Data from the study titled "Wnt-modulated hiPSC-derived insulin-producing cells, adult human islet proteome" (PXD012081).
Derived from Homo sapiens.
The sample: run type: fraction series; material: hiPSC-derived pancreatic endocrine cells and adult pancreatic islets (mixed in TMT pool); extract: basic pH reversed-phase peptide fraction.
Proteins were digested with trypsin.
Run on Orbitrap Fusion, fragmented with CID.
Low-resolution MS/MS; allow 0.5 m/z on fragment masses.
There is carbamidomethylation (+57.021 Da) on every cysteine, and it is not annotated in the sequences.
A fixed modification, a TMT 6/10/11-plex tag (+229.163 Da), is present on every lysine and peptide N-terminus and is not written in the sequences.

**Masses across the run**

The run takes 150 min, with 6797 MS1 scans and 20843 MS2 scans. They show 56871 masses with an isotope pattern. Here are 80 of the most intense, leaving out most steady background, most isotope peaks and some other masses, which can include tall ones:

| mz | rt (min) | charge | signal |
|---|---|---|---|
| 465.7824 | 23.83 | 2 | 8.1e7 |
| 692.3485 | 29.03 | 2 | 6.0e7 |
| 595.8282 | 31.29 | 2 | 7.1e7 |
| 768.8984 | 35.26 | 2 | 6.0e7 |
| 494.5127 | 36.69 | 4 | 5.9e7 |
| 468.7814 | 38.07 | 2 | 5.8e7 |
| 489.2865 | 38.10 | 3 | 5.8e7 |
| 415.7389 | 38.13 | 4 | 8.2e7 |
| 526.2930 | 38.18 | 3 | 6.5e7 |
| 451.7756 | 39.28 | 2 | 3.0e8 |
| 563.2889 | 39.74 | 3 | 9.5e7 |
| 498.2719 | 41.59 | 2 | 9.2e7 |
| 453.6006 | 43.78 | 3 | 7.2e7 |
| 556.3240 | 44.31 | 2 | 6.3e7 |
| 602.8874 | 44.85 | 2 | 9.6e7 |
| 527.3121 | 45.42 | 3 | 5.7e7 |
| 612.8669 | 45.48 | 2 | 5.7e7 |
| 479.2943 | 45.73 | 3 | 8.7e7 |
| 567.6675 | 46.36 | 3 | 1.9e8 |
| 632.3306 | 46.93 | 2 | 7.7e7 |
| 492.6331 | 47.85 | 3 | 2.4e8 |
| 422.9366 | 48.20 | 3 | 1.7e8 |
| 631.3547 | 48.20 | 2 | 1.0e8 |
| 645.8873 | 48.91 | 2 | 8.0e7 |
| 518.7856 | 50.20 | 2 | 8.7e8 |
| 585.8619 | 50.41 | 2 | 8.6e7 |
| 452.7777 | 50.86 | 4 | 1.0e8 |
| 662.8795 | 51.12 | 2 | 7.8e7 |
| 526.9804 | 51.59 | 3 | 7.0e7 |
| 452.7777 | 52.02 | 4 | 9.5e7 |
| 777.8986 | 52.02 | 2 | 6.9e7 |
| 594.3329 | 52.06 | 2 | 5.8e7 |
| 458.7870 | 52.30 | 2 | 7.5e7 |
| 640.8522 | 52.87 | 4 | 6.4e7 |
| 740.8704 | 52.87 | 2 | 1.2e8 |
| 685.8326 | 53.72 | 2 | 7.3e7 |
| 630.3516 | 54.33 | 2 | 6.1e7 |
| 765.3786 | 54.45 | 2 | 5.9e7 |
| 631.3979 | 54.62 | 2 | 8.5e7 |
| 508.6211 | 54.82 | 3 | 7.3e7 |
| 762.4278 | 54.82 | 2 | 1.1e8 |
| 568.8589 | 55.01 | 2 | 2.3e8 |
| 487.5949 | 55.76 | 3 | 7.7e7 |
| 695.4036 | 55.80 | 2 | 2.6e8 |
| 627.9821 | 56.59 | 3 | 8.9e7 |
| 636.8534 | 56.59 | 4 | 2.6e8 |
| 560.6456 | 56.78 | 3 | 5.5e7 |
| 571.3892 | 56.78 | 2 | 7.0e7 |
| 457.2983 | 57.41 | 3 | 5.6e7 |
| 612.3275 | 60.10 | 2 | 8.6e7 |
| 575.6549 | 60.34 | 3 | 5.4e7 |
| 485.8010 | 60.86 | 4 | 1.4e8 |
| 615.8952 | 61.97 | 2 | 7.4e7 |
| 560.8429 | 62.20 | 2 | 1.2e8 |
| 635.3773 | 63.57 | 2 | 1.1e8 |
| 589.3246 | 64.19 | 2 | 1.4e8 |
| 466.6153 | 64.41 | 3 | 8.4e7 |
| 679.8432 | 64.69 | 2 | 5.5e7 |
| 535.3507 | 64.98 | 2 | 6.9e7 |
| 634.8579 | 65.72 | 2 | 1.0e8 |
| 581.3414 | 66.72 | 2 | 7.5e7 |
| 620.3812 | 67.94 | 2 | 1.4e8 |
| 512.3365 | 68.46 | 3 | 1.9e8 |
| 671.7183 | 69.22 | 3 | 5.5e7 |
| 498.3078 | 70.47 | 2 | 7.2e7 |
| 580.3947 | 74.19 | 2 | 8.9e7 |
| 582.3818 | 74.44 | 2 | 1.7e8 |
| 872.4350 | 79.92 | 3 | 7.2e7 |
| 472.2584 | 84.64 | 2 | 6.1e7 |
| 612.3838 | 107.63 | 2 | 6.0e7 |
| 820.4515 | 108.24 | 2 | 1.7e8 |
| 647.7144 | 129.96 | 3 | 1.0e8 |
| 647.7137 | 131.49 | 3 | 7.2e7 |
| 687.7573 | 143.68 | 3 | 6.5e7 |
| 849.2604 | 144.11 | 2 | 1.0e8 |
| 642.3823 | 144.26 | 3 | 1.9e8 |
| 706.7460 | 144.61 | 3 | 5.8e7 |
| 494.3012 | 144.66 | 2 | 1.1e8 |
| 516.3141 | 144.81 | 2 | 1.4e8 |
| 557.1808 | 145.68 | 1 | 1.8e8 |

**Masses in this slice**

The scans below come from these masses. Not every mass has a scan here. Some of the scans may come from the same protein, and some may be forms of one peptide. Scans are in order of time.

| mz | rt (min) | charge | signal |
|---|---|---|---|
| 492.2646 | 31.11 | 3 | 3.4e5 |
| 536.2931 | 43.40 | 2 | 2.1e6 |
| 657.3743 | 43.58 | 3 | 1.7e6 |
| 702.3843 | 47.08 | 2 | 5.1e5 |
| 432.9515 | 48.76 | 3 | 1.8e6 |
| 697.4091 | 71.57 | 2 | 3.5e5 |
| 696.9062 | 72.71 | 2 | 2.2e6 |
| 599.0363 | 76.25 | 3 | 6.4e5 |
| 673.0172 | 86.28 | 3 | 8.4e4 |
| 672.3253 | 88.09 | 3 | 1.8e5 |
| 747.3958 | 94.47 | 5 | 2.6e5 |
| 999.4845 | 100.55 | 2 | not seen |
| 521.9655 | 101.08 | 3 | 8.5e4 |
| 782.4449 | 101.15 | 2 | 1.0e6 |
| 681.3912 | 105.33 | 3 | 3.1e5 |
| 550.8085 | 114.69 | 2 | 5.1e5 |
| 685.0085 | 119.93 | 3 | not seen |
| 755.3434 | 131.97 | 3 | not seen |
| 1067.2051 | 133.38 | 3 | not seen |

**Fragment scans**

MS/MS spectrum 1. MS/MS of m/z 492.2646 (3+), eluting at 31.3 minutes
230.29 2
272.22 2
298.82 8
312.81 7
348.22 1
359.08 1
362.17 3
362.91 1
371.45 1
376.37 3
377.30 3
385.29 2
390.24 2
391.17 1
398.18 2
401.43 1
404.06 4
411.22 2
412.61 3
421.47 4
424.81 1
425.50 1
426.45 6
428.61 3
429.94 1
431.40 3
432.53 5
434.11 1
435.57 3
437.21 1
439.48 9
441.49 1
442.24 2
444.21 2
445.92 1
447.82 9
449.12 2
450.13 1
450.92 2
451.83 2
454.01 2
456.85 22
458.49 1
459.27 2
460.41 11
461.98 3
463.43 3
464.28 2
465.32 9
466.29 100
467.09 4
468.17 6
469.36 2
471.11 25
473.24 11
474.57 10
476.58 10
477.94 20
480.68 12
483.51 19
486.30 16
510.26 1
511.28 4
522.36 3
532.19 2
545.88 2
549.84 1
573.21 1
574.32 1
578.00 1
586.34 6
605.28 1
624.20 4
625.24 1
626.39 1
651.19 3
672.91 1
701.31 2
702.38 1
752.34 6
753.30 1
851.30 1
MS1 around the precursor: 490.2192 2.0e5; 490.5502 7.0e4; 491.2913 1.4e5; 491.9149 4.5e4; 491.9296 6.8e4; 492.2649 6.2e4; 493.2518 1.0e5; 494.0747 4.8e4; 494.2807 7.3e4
Peak labels: 522.36 y4, 752.34 y6, 426.45 y7 2+, 624.20 b3, 545.88 b7 2+, 459.27 a2, 625.24 b3 M+1, 753.30 y6 M+1
Leading candidate: CPHVTEHIPR
Chance of being right: 0.90
Protein: Lanosterol synthase (LSS, P48449)

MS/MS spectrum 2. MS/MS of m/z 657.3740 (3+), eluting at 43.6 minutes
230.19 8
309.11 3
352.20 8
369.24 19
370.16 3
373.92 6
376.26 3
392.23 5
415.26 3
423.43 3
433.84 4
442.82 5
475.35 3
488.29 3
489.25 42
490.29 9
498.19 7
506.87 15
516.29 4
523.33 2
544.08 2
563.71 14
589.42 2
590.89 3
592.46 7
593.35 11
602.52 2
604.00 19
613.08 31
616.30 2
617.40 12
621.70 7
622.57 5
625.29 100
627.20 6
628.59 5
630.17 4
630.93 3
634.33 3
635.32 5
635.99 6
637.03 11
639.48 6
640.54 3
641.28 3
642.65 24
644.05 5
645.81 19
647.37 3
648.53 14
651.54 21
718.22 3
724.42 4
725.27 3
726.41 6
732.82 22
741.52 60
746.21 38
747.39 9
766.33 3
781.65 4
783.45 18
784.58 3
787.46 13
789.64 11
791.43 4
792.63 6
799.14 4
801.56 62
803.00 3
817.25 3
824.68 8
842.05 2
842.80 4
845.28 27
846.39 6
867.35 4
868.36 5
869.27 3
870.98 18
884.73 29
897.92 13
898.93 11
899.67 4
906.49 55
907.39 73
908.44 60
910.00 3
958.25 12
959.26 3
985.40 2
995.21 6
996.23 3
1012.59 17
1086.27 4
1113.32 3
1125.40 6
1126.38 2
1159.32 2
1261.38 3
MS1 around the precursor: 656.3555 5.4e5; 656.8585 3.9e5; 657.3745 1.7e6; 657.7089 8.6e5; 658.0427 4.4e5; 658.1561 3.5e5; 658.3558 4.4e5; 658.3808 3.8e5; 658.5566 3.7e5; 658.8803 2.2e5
Peak labels: 369.24 y3, 726.41 y4, 783.45 y5, 884.73 y6, 1012.59 y7, 506.87 y7 2+, 563.71 y8 2+, 613.08 y9 2+, 741.52 y11 2+, 489.25 b3, 617.40 b4, 746.21 b5, 845.28 b6, 801.56 b11 2+, 352.20 y3-NH3, 604.00 y9-H2O 2+, 651.54 prec-H2O 3+, 370.16 y3 M+1, 490.29 b3 M+1, 747.39 b5 M+1, 784.58 y5 M+1, 846.39 b6 M+1
Leading candidate: GSDQEVIQTGKPPR
Chance of being right: 0.99
Protein: Phosphoinositide 3-kinase regulatory subunit 4 (PIK3R4, Q99570)

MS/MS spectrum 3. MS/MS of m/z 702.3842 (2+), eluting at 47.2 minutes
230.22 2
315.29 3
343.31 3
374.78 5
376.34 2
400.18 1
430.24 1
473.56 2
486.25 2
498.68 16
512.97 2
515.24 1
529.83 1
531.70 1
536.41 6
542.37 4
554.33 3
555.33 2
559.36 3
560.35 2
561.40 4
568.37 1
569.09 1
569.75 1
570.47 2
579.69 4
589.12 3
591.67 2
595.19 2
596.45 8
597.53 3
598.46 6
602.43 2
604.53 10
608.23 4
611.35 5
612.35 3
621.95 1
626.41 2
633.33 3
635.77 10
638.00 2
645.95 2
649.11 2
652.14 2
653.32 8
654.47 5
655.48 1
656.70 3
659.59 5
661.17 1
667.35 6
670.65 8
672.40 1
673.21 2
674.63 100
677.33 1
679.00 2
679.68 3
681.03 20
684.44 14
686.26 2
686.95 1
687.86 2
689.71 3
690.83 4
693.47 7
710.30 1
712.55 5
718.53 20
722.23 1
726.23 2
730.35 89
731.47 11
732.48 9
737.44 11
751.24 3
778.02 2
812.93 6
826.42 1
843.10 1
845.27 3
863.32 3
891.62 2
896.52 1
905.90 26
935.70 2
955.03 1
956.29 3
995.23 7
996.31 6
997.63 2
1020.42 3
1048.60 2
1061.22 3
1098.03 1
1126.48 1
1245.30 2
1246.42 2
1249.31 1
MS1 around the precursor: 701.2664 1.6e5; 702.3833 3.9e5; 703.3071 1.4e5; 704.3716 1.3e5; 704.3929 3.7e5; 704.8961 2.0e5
Peak labels: 376.34 y1, 536.41 y2, 633.33 y3, 730.35 y4, 343.31 b1, 559.36 b3, 674.63 b4, 315.29 a1, 693.47 prec-H2O 2+, 731.47 y4 M+1
Leading candidate: ISEDPPCK
Chance of being right: 0.99
Protein: Growth arrest-specific protein 2 (GAS2, O43903)

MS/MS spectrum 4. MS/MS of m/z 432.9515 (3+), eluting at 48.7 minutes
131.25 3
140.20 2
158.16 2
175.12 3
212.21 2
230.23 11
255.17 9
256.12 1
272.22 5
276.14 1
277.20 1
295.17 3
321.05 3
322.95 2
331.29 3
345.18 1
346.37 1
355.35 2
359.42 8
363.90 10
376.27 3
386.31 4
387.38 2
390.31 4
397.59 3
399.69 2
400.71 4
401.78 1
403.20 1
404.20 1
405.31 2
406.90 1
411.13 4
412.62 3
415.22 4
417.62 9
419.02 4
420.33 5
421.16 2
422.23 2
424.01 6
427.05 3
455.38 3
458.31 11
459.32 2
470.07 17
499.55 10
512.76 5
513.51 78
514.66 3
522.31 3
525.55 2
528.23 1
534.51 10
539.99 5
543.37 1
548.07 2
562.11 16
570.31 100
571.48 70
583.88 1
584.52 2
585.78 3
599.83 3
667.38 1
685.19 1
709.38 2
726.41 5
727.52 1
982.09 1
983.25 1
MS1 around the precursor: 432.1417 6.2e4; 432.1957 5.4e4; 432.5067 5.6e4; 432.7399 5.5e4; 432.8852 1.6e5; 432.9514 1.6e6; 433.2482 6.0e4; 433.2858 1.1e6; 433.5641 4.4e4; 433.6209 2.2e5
Peak labels: 175.12 y1, 359.42 y3, 458.31 y4, 386.31 b1, 570.31 b3, 726.41 b4, 363.90 b4 2+, 420.33 b5 2+, 470.07 b6 2+, 562.11 b8 2+, 158.16 y1-NH3, 455.38 a2, 459.32 y4 M+1
Leading candidate: RPSRLVALR
Chance of being right: 0.85
Protein: Beta-1 adrenergic receptor (ADRB1, P08588)

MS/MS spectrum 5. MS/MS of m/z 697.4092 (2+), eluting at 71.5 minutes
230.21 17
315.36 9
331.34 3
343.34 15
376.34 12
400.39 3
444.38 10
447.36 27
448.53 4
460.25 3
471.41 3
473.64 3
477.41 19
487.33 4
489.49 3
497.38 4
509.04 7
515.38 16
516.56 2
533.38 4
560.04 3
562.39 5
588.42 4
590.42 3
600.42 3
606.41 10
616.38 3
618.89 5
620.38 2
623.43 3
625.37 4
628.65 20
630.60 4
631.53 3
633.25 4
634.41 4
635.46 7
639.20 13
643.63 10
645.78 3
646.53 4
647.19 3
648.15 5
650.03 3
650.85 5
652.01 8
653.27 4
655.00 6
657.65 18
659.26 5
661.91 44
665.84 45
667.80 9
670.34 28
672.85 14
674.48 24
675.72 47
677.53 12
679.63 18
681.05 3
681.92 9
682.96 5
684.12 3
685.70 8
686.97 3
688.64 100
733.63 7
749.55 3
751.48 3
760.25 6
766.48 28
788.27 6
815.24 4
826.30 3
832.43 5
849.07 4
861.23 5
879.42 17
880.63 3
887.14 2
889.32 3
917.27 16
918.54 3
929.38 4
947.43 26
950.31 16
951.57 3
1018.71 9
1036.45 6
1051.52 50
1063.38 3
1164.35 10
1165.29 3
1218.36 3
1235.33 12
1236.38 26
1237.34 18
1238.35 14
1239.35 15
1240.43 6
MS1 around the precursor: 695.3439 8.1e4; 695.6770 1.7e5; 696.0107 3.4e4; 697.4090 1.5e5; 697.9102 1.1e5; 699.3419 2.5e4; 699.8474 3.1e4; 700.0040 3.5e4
Peak labels: 376.34 y1, 477.41 y2, 606.41 y3, 766.48 y4, 879.42 y5, 950.31 y6, 1051.52 y7, 343.34 b1, 444.38 b2, 515.38 b3, 628.65 b4, 1018.71 b7, 588.42 y3-H2O, 497.38 b3-H2O, 315.36 a1, 487.33 a3, 688.64 prec-H2O 2+, 516.56 b3 M+1
Leading candidate: ITALCETK
Chance of being right: 0.99
Protein: Autophagy-related protein 2 homolog A (ATG2A, Q2TAZ0)

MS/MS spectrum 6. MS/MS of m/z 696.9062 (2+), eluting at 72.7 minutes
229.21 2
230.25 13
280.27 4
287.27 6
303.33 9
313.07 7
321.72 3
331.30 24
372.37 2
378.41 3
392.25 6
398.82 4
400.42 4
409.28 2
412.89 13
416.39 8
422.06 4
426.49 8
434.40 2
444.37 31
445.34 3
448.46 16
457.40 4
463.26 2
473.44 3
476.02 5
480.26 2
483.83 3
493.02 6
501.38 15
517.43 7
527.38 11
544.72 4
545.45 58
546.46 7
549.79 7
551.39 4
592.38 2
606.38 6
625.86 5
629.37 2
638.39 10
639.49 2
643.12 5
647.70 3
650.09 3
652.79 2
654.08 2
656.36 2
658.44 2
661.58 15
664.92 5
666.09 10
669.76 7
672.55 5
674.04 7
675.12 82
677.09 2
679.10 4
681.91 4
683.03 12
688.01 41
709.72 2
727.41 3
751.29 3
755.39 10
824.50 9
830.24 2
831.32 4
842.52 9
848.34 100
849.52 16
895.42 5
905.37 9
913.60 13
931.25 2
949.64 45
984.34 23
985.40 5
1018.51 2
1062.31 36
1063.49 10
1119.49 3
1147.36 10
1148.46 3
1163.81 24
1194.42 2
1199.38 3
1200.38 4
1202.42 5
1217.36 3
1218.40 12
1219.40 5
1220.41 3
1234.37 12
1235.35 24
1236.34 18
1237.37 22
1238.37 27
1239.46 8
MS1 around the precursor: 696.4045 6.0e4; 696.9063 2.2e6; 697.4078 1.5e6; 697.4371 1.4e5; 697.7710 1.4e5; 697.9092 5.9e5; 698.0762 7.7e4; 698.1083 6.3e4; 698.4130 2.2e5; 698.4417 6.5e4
Peak labels: 409.28 y3, 480.26 y4, 551.39 y5, 638.39 y6, 848.34 y8, 949.64 y9, 1062.31 y10, 331.30 b1, 444.37 b2, 545.45 b3, 755.39 b5, 842.52 b6, 913.60 b7, 229.21 y2-NH3, 392.25 y3-NH3, 463.26 y4-NH3, 426.49 b2-H2O, 527.38 b3-H2O, 824.50 b6-H2O, 303.33 a1, 416.39 a2, 517.43 a3, 688.01 prec-H2O 2+, 445.34 b2 M+1, 546.46 b3 M+1, 639.49 y6 M+1, 849.52 y8 M+1, 1063.49 y10 M+1
Leading candidate: TLTPISAAYAR
Chance of being right: 0.99
Protein: Bifunctional purine biosynthesis protein ATIC (ATIC, P31939)

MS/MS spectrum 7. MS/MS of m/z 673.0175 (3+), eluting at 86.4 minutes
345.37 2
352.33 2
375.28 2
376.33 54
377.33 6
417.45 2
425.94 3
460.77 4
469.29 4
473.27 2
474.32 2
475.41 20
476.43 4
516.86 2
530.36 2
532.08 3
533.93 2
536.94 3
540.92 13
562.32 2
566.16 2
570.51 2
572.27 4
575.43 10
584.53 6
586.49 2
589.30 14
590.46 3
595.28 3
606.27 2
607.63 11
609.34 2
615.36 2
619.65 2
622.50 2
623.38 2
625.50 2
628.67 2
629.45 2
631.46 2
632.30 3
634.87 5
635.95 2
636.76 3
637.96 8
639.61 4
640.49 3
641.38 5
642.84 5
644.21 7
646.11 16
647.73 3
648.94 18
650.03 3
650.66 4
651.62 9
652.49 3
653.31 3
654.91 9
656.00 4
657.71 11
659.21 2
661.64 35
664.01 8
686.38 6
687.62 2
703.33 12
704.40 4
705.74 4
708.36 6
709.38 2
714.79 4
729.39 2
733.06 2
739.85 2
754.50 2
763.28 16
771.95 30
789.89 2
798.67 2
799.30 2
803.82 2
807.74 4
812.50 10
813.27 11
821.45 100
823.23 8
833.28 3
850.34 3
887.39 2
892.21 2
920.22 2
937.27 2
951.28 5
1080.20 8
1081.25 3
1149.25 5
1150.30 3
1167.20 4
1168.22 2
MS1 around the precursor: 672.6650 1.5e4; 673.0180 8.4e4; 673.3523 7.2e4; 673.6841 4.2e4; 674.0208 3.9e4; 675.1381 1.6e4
Peak labels: 376.33 y1, 475.41 y2, 589.30 y3, 703.33 y4, 850.34 y5, 469.29 y6 2+, 813.27 y12 2+, 708.36 b4, 823.23 b5, 951.28 b6, 540.92 b7 2+, 657.71 b9 2+, 771.95 b11 2+, 821.45 b12 2+, 575.43 b8-H2O 2+, 648.94 b9-H2O 2+, 812.50 b12-H2O 2+, 763.28 b11-H2O 2+ or b11-NH3 2+, 377.33 y1 M+1, 590.46 y3 M+1, 704.40 y4 M+1, 709.38 b4 M+1
Leading candidate: YDVTDQESFNNVK
Chance of being right: 0.99
Protein: Ras-related protein Rab-1A (RAB1A, P62820)

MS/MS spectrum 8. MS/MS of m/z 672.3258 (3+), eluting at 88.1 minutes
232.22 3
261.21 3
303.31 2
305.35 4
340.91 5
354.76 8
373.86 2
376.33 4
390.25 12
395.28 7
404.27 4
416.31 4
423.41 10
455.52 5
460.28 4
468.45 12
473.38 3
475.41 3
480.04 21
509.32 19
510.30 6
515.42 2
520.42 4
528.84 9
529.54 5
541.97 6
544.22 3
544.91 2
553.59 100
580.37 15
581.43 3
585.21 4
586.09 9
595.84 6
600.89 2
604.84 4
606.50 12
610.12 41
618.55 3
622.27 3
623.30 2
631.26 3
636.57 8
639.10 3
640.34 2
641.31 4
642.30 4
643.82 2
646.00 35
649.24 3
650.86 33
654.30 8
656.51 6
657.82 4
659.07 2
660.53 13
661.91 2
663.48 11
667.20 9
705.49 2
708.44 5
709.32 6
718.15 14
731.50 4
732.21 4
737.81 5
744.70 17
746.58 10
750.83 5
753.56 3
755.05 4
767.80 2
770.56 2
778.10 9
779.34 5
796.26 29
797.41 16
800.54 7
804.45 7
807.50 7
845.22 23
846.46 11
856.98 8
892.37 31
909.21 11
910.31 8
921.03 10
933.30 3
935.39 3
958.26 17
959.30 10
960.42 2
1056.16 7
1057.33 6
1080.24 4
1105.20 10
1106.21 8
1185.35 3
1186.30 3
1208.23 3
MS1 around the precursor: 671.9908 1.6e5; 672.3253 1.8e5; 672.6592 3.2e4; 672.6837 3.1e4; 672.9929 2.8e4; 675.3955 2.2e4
Peak labels: 509.32 y4, 580.37 y5, 667.20 y6, 796.26 y7, 909.21 y8, 528.84 y9 2+, 585.21 y10 2+, 390.25 b1, 544.22 b3, 631.26 b4, 845.22 b6, 958.26 b7, 553.59 b8 2+, 610.12 b9 2+, 892.37 b14 2+, 649.24 y6-H2O, 718.15 b11 2+ or a5, 510.30 y4 M+1, 581.43 y5 M+1, 797.41 y7 M+1, 959.30 b7 M+1
Leading candidate: CPGSDVIM[Oxidation]IESANYGR selected as M+1
Chance of being right: 0.99
Protein: Adhesion G protein-coupled receptor L2 (ADGRL2, O95490)

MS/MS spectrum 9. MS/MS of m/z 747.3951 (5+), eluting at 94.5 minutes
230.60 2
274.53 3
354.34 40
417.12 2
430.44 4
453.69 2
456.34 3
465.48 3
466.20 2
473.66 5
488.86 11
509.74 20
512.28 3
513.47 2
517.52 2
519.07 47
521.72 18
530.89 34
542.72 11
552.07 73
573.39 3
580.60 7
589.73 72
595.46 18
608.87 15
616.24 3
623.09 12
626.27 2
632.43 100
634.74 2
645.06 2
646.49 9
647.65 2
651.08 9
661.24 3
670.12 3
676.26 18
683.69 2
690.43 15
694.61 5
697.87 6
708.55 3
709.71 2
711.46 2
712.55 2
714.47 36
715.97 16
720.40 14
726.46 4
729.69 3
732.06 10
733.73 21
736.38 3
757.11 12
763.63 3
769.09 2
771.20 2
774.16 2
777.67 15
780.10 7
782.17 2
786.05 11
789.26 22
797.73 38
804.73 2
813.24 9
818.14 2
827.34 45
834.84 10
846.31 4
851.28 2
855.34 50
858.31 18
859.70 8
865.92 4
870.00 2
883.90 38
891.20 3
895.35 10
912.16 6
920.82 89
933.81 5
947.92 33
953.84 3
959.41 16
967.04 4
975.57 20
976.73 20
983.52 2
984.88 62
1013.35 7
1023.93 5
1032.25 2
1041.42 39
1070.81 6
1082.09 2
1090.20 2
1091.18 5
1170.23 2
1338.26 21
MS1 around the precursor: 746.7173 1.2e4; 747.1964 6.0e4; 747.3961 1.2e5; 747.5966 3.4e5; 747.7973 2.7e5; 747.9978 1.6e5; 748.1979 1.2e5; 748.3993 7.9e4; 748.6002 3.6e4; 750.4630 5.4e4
Peak labels: 646.49 y5, 858.31 y7, 733.73 y10 2+, 797.73 y11 2+, 855.34 y12 2+, 920.82 y13 2+, 984.88 y14 2+, 1041.42 y15 2+, 777.67 b7 2+, 827.34 b8 2+, 883.90 b9 2+, 947.92 b10 2+, 1013.35 b11 2+, 1070.81 b12 2+, 714.47 b12 3+, 757.11 b13 3+, 786.05 b14 3+, 959.41 b16 3+, 975.57 y14-H2O 2+, 647.65 y5 M+1
Leading candidate: KKN[Deamidated]GNYCVLQMDQSYKPDENEVR
Chance of being right: 0.75
Also possible: KKNGN[Deamidated]YCVLQMDQSYKPDENEVR, probability 0.20
Protein: Bifunctional purine biosynthesis protein ATIC (ATIC, P31939)

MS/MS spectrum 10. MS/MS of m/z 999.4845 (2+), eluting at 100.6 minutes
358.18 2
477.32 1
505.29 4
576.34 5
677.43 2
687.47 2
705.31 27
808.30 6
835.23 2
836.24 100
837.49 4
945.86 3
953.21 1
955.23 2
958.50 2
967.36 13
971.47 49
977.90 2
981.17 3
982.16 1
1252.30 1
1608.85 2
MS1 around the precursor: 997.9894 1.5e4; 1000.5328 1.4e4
Peak labels: 1608.85 y15, 958.50 b7
Leading candidate: CPGSDVIMIESANYGR
Chance of being right: 0.60
Protein: Adhesion G protein-coupled receptor L2 (ADGRL2, O95490), if the peptide is right

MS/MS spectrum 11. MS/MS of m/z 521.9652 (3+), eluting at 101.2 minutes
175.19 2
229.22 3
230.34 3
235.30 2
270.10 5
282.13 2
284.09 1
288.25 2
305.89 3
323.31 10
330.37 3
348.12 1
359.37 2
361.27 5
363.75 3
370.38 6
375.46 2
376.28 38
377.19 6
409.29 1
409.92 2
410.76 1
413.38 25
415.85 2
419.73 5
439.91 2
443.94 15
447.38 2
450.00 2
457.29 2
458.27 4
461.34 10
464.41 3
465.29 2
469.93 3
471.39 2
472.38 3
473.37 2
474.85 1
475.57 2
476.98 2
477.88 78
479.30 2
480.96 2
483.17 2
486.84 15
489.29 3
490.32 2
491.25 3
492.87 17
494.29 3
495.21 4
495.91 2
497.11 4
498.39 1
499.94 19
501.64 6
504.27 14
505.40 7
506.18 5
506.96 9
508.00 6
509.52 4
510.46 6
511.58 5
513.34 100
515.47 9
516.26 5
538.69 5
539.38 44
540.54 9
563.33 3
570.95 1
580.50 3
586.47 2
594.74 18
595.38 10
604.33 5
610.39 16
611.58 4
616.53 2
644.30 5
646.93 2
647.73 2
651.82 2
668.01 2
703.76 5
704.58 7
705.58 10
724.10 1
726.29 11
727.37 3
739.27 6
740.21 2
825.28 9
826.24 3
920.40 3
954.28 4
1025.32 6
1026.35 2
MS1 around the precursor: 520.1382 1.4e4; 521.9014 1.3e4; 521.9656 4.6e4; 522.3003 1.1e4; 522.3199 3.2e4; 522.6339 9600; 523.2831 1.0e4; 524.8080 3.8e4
Peak labels: 376.28 y1, 539.38 y2, 610.39 y3, 370.38 y4 2+, 419.73 y5 2+, 563.33 b3, 726.29 b4, 363.75 b4 2+, 413.38 b5 2+, 477.88 b6 2+, 513.34 b7 2+, 594.74 b8 2+, 504.27 b7-H2O 2+, 377.19 y1 M+1, 540.54 y2 M+1, 611.58 y3 M+1, 727.37 b4 M+1
Leading candidate: GYIYVEAYK
Chance of being right: 0.99
Protein: Transcription elongation factor SPT5 (SUPT5H, O00267)

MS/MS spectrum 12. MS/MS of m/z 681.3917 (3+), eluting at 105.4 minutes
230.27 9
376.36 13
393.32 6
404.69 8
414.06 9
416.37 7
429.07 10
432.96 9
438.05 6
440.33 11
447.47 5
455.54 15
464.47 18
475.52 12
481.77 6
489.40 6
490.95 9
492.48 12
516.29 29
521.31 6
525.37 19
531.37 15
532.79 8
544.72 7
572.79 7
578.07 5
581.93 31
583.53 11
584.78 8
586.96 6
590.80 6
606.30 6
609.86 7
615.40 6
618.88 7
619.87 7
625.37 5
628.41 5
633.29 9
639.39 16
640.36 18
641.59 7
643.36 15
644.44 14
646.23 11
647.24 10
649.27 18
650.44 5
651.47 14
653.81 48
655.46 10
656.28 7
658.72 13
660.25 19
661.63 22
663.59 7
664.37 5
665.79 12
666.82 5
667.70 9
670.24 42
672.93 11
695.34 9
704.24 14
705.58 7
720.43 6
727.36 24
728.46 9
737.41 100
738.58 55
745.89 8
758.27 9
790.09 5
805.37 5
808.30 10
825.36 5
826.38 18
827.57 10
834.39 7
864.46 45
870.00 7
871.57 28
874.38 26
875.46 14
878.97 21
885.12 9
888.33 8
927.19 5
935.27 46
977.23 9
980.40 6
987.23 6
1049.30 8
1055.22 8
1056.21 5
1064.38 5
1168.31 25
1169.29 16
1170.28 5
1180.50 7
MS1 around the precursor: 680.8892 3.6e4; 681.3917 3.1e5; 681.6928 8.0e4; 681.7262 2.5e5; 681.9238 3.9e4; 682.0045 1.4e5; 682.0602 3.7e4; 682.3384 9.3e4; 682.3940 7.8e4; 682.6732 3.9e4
Peak labels: 640.36 y6, 737.41 y7, 874.38 y8, 727.36 b5, 826.38 b6, 584.78 b9 2+, 653.81 b10 2+, 885.12 b15 2+, 720.43 y7-NH3, 728.46 b5 M+1, 738.58 y7 M+1, 827.57 b6 M+1, 875.46 y8 M+1
Leading candidate: DGEPVVTQLHPGPIVVR
Chance of being right: 0.99
Protein: Autophagy-related protein 2 homolog A (ATG2A, Q2TAZ0)

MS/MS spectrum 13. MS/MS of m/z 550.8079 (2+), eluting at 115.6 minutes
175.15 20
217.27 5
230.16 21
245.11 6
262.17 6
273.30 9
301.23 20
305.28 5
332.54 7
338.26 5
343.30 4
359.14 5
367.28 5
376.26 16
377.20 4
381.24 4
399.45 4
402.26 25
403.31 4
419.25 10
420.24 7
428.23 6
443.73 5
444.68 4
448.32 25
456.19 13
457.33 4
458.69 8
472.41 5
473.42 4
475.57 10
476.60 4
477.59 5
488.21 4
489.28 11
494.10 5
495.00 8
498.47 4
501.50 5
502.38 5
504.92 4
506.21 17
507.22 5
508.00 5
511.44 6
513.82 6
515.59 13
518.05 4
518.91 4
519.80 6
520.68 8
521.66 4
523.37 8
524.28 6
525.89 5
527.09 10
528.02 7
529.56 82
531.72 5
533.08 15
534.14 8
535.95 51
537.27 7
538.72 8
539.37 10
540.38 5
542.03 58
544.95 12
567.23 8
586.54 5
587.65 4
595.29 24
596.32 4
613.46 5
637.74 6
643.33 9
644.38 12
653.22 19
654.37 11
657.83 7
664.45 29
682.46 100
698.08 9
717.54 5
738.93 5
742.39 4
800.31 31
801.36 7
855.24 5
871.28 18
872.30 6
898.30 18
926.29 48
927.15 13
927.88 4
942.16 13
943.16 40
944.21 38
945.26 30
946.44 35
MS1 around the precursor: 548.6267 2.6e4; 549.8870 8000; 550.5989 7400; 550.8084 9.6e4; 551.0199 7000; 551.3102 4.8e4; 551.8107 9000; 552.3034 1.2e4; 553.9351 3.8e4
Peak labels: 175.15 y1, 419.25 y3, 506.21 y4, 653.22 y5, 800.31 y6, 301.23 b1, 448.32 b2, 595.29 b3, 682.46 b4, 926.29 b6, 402.26 y3-NH3, 488.21 y4-H2O, 489.28 y4-NH3, 664.45 b4-H2O, 273.30 a1, 567.23 a3, 542.03 prec-H2O 2+, 403.31 y3-NH3 M+1, 507.22 y4 M+1, 596.32 b3 M+1, 654.37 y5 M+1, 801.36 y6 M+1, 927.15 b6 M+1
Leading candidate: AFFSPFR
Chance of being right: 0.98
Protein: Peroxidasin homolog (PXDN, Q92626)

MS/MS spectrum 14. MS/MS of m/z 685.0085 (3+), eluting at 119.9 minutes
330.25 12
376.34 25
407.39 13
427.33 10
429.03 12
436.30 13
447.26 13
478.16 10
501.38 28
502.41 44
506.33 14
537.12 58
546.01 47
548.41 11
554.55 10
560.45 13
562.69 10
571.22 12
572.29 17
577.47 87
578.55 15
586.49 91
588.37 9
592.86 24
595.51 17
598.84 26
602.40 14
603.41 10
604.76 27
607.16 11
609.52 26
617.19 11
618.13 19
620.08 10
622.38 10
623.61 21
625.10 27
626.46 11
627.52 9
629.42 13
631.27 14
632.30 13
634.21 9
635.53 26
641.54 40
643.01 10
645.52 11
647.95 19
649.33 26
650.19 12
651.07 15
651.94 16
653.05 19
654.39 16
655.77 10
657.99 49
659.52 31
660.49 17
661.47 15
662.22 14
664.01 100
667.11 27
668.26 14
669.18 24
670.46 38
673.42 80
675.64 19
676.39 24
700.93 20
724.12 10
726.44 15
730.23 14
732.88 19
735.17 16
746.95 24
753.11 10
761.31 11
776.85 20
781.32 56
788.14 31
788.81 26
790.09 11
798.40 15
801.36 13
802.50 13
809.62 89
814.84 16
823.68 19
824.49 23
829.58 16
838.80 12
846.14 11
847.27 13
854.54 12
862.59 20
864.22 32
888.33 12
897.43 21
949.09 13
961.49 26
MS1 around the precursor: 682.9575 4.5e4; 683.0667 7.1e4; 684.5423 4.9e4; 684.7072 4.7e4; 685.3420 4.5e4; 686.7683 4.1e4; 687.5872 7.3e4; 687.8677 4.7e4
Peak labels: 478.16 y4, 607.16 y5, 864.22 y7, 506.33 b2, 577.47 b3, 761.31 b5, 546.01 b8 2+, 595.51 b9 2+, 724.12 b11 2+, 897.43 b14 2+, 961.49 b15 2+, 586.49 b9-H2O 2+, 578.55 b3 M+1
Leading candidate: YLAPSNQSVEQEAM[Oxidation]QL
Chance of being right: 0.90
Protein: GPN-loop GTPase 2 (GPN2, Q9H9Y4)

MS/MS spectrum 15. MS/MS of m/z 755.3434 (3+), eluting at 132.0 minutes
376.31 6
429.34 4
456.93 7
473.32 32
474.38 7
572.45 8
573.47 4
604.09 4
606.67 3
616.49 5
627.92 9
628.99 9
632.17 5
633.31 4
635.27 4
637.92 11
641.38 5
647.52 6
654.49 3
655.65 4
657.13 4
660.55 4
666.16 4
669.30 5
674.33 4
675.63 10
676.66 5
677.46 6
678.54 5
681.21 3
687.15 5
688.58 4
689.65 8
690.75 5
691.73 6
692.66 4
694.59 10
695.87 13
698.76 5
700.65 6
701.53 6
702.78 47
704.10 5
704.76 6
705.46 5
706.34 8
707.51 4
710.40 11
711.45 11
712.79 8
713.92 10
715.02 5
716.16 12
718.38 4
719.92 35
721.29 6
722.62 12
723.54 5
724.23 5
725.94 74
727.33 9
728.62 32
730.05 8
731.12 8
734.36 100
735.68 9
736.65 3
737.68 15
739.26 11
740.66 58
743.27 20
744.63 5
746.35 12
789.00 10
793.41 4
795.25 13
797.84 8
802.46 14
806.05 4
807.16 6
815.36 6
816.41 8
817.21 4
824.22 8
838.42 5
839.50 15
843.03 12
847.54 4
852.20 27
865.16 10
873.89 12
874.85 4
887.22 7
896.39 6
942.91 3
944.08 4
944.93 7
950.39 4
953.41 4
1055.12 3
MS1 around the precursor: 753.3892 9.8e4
Peak labels: no assignments
Leading candidate: none found

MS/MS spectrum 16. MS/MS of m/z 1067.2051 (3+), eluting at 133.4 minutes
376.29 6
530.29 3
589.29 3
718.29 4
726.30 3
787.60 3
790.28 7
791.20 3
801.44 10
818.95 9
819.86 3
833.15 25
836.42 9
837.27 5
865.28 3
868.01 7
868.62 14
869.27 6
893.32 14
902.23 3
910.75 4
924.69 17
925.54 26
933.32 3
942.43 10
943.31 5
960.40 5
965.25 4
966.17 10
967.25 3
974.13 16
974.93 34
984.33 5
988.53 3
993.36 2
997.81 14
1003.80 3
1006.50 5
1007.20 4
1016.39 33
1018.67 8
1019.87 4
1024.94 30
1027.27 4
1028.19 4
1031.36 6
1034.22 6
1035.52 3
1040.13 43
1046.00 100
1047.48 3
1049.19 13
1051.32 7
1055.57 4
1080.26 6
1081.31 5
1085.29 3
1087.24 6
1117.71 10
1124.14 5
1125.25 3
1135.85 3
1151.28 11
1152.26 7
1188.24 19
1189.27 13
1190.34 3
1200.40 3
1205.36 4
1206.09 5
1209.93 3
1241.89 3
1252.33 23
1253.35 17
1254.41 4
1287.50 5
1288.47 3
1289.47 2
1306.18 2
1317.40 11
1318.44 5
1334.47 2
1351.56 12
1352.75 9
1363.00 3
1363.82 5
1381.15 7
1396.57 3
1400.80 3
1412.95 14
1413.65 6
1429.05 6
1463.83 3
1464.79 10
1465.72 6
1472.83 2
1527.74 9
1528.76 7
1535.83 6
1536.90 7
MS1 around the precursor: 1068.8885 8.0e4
Peak labels: 589.29 y3, 718.29 y4, 865.28 y5, 966.17 y6, 1080.26 y7, 1151.28 y8, 1252.33 y9, 1351.56 y10, 1464.79 y11, 893.32 y14 2+, 942.43 y15 2+, 1006.50 y16 2+, 1205.36 y20 2+, 790.28 b5, 1188.24 b9, 1317.40 b10, 1527.74 b12, 833.15 b13 2+, 868.62 b14 2+, 924.69 b15 2+, 974.93 b16 2+, 1024.94 b17 2+, 1117.71 b19 2+, 1363.00 b23 2+, 1412.95 b24 2+, 869.27 b6-H2O, 997.81 y16-NH3 2+ or y16-H2O 2+, 1016.39 b17-NH3 2+ or b17-H2O 2+, 791.20 b5 M+1, 967.25 y6 M+1, 1152.26 y8 M+1, 1189.27 b9 M+1, 1253.35 y9 M+1, 1318.44 b10 M+1, 1352.75 y10 M+1, 1465.72 y11 M+1, 1528.76 b12 M+1
Leading candidate: DGQM[Oxidation]LPGEDEPLHALVTANTM[Oxidation]ENVK
Chance of being right: 0.99
Protein: Splicing factor 1 (SF1, Q15637)

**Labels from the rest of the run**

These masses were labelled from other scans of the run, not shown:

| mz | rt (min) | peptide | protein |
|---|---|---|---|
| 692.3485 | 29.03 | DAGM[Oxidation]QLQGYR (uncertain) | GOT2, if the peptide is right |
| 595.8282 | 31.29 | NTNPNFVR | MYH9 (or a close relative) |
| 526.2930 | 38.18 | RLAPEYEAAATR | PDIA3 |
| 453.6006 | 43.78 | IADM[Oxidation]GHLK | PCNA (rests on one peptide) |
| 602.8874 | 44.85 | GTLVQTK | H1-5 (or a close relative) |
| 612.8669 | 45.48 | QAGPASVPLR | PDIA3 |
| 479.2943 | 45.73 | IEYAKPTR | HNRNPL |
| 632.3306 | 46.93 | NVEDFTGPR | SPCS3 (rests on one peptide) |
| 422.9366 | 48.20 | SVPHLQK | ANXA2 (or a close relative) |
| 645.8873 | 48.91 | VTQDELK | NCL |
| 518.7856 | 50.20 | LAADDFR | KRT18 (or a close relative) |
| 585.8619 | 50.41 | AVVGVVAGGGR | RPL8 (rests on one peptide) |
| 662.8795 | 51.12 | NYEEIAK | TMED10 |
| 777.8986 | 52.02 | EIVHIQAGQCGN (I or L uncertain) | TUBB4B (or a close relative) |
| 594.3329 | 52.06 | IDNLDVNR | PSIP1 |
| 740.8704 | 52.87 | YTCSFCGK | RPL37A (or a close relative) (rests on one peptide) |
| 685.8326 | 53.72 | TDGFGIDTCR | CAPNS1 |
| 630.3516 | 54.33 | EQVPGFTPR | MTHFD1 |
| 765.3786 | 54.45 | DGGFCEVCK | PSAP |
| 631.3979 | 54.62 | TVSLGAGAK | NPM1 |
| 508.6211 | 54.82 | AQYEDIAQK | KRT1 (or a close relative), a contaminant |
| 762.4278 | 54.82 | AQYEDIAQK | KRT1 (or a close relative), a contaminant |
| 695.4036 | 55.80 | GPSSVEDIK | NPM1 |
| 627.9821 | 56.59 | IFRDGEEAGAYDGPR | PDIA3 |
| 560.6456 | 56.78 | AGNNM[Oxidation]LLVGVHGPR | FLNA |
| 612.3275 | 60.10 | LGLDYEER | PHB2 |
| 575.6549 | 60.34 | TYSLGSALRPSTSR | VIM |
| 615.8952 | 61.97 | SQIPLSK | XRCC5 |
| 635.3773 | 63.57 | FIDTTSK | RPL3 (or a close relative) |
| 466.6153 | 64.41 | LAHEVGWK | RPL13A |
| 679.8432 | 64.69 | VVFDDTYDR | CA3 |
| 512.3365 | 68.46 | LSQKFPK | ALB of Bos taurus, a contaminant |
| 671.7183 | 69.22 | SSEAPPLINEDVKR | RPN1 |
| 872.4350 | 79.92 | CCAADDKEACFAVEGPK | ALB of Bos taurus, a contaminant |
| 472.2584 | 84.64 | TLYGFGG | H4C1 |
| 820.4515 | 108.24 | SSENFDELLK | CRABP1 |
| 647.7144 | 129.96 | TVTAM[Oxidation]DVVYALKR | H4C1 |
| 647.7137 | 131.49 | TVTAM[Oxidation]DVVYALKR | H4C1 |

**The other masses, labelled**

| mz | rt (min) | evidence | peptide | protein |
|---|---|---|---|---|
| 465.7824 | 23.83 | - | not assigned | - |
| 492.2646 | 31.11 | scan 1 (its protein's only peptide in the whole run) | CPHVTEHIPR | LSS (rests on one peptide) |
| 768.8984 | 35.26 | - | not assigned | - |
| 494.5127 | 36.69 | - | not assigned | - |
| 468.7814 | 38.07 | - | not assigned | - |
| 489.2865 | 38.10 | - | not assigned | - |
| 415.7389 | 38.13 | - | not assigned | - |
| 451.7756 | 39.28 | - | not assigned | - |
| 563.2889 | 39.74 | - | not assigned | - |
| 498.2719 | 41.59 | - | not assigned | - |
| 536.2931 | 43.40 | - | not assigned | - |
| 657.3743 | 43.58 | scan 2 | GSDQEVIQTGKPPR | PIK3R4 |
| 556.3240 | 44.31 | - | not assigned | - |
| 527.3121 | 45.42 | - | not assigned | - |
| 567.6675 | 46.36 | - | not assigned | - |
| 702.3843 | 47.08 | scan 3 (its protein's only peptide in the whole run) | ISEDPPCK | GAS2 (rests on one peptide) |
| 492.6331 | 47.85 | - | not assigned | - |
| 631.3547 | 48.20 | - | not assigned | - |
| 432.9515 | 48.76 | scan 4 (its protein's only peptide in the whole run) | RPSRLVALR | ADRB1 (rests on one peptide) |
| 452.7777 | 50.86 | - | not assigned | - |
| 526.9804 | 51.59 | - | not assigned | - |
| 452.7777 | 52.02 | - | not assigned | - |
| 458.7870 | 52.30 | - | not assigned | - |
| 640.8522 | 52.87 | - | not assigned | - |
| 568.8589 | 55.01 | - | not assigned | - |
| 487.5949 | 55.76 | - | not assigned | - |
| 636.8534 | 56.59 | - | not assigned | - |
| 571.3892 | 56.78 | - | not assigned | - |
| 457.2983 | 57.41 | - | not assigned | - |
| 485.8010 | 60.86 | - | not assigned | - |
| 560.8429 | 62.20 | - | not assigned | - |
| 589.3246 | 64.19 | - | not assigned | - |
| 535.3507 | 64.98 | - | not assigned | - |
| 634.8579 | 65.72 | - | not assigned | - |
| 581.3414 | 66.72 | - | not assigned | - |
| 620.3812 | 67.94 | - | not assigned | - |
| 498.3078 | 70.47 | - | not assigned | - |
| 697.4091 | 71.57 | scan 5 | ITALCETK | ATG2A |
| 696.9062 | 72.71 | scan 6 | TLTPISAAYAR | ATIC |
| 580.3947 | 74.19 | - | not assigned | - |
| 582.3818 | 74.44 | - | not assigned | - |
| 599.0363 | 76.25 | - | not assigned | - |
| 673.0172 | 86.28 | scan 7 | YDVTDQESFNNVK | RAB1A |
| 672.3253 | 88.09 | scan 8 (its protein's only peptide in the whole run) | CPGSDVIM[Oxidation]IESANYGR selected as M+1 | ADGRL2 (rests on one peptide) |
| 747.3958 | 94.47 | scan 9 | KKN[Deamidated]GNYCVLQMDQSYKPDENEVR (site uncertain) | ATIC |
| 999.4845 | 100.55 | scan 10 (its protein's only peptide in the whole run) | CPGSDVIMIESANYGR (uncertain) | ADGRL2, if the peptide is right (rests on one peptide) |
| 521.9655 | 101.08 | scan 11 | GYIYVEAYK | SUPT5H |
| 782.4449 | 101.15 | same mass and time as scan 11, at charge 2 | GYIYVEAYK | SUPT5H |
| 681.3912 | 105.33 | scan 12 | DGEPVVTQLHPGPIVVR | ATG2A |
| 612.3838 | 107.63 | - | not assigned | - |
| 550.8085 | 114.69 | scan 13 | AFFSPFR | PXDN |
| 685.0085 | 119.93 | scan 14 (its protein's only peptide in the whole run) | YLAPSNQSVEQEAM[Oxidation]QL | GPN2 (rests on one peptide) |
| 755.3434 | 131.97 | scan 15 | not assigned | - |
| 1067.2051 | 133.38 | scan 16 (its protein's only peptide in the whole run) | DGQM[Oxidation]LPGEDEPLHALVTANTM[Oxidation]ENVK | SF1 (rests on one peptide) |
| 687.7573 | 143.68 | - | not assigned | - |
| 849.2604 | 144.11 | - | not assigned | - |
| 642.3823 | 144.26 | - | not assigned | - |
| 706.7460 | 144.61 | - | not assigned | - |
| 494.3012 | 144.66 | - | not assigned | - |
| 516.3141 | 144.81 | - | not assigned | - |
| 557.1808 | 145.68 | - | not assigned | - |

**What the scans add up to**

- Scans 5 and 12: 2 peptides of Autophagy-related protein 2 homolog A (ATG2A, Q2TAZ0). These scans cover residues 937-944 and 1376-1392 of its 1938 residues.
- Scans 6 and 9: 2 peptides of Bifunctional purine biosynthesis protein ATIC (ATIC, P31939). These scans cover residues 295-305 and 357-379 of its 592 residues.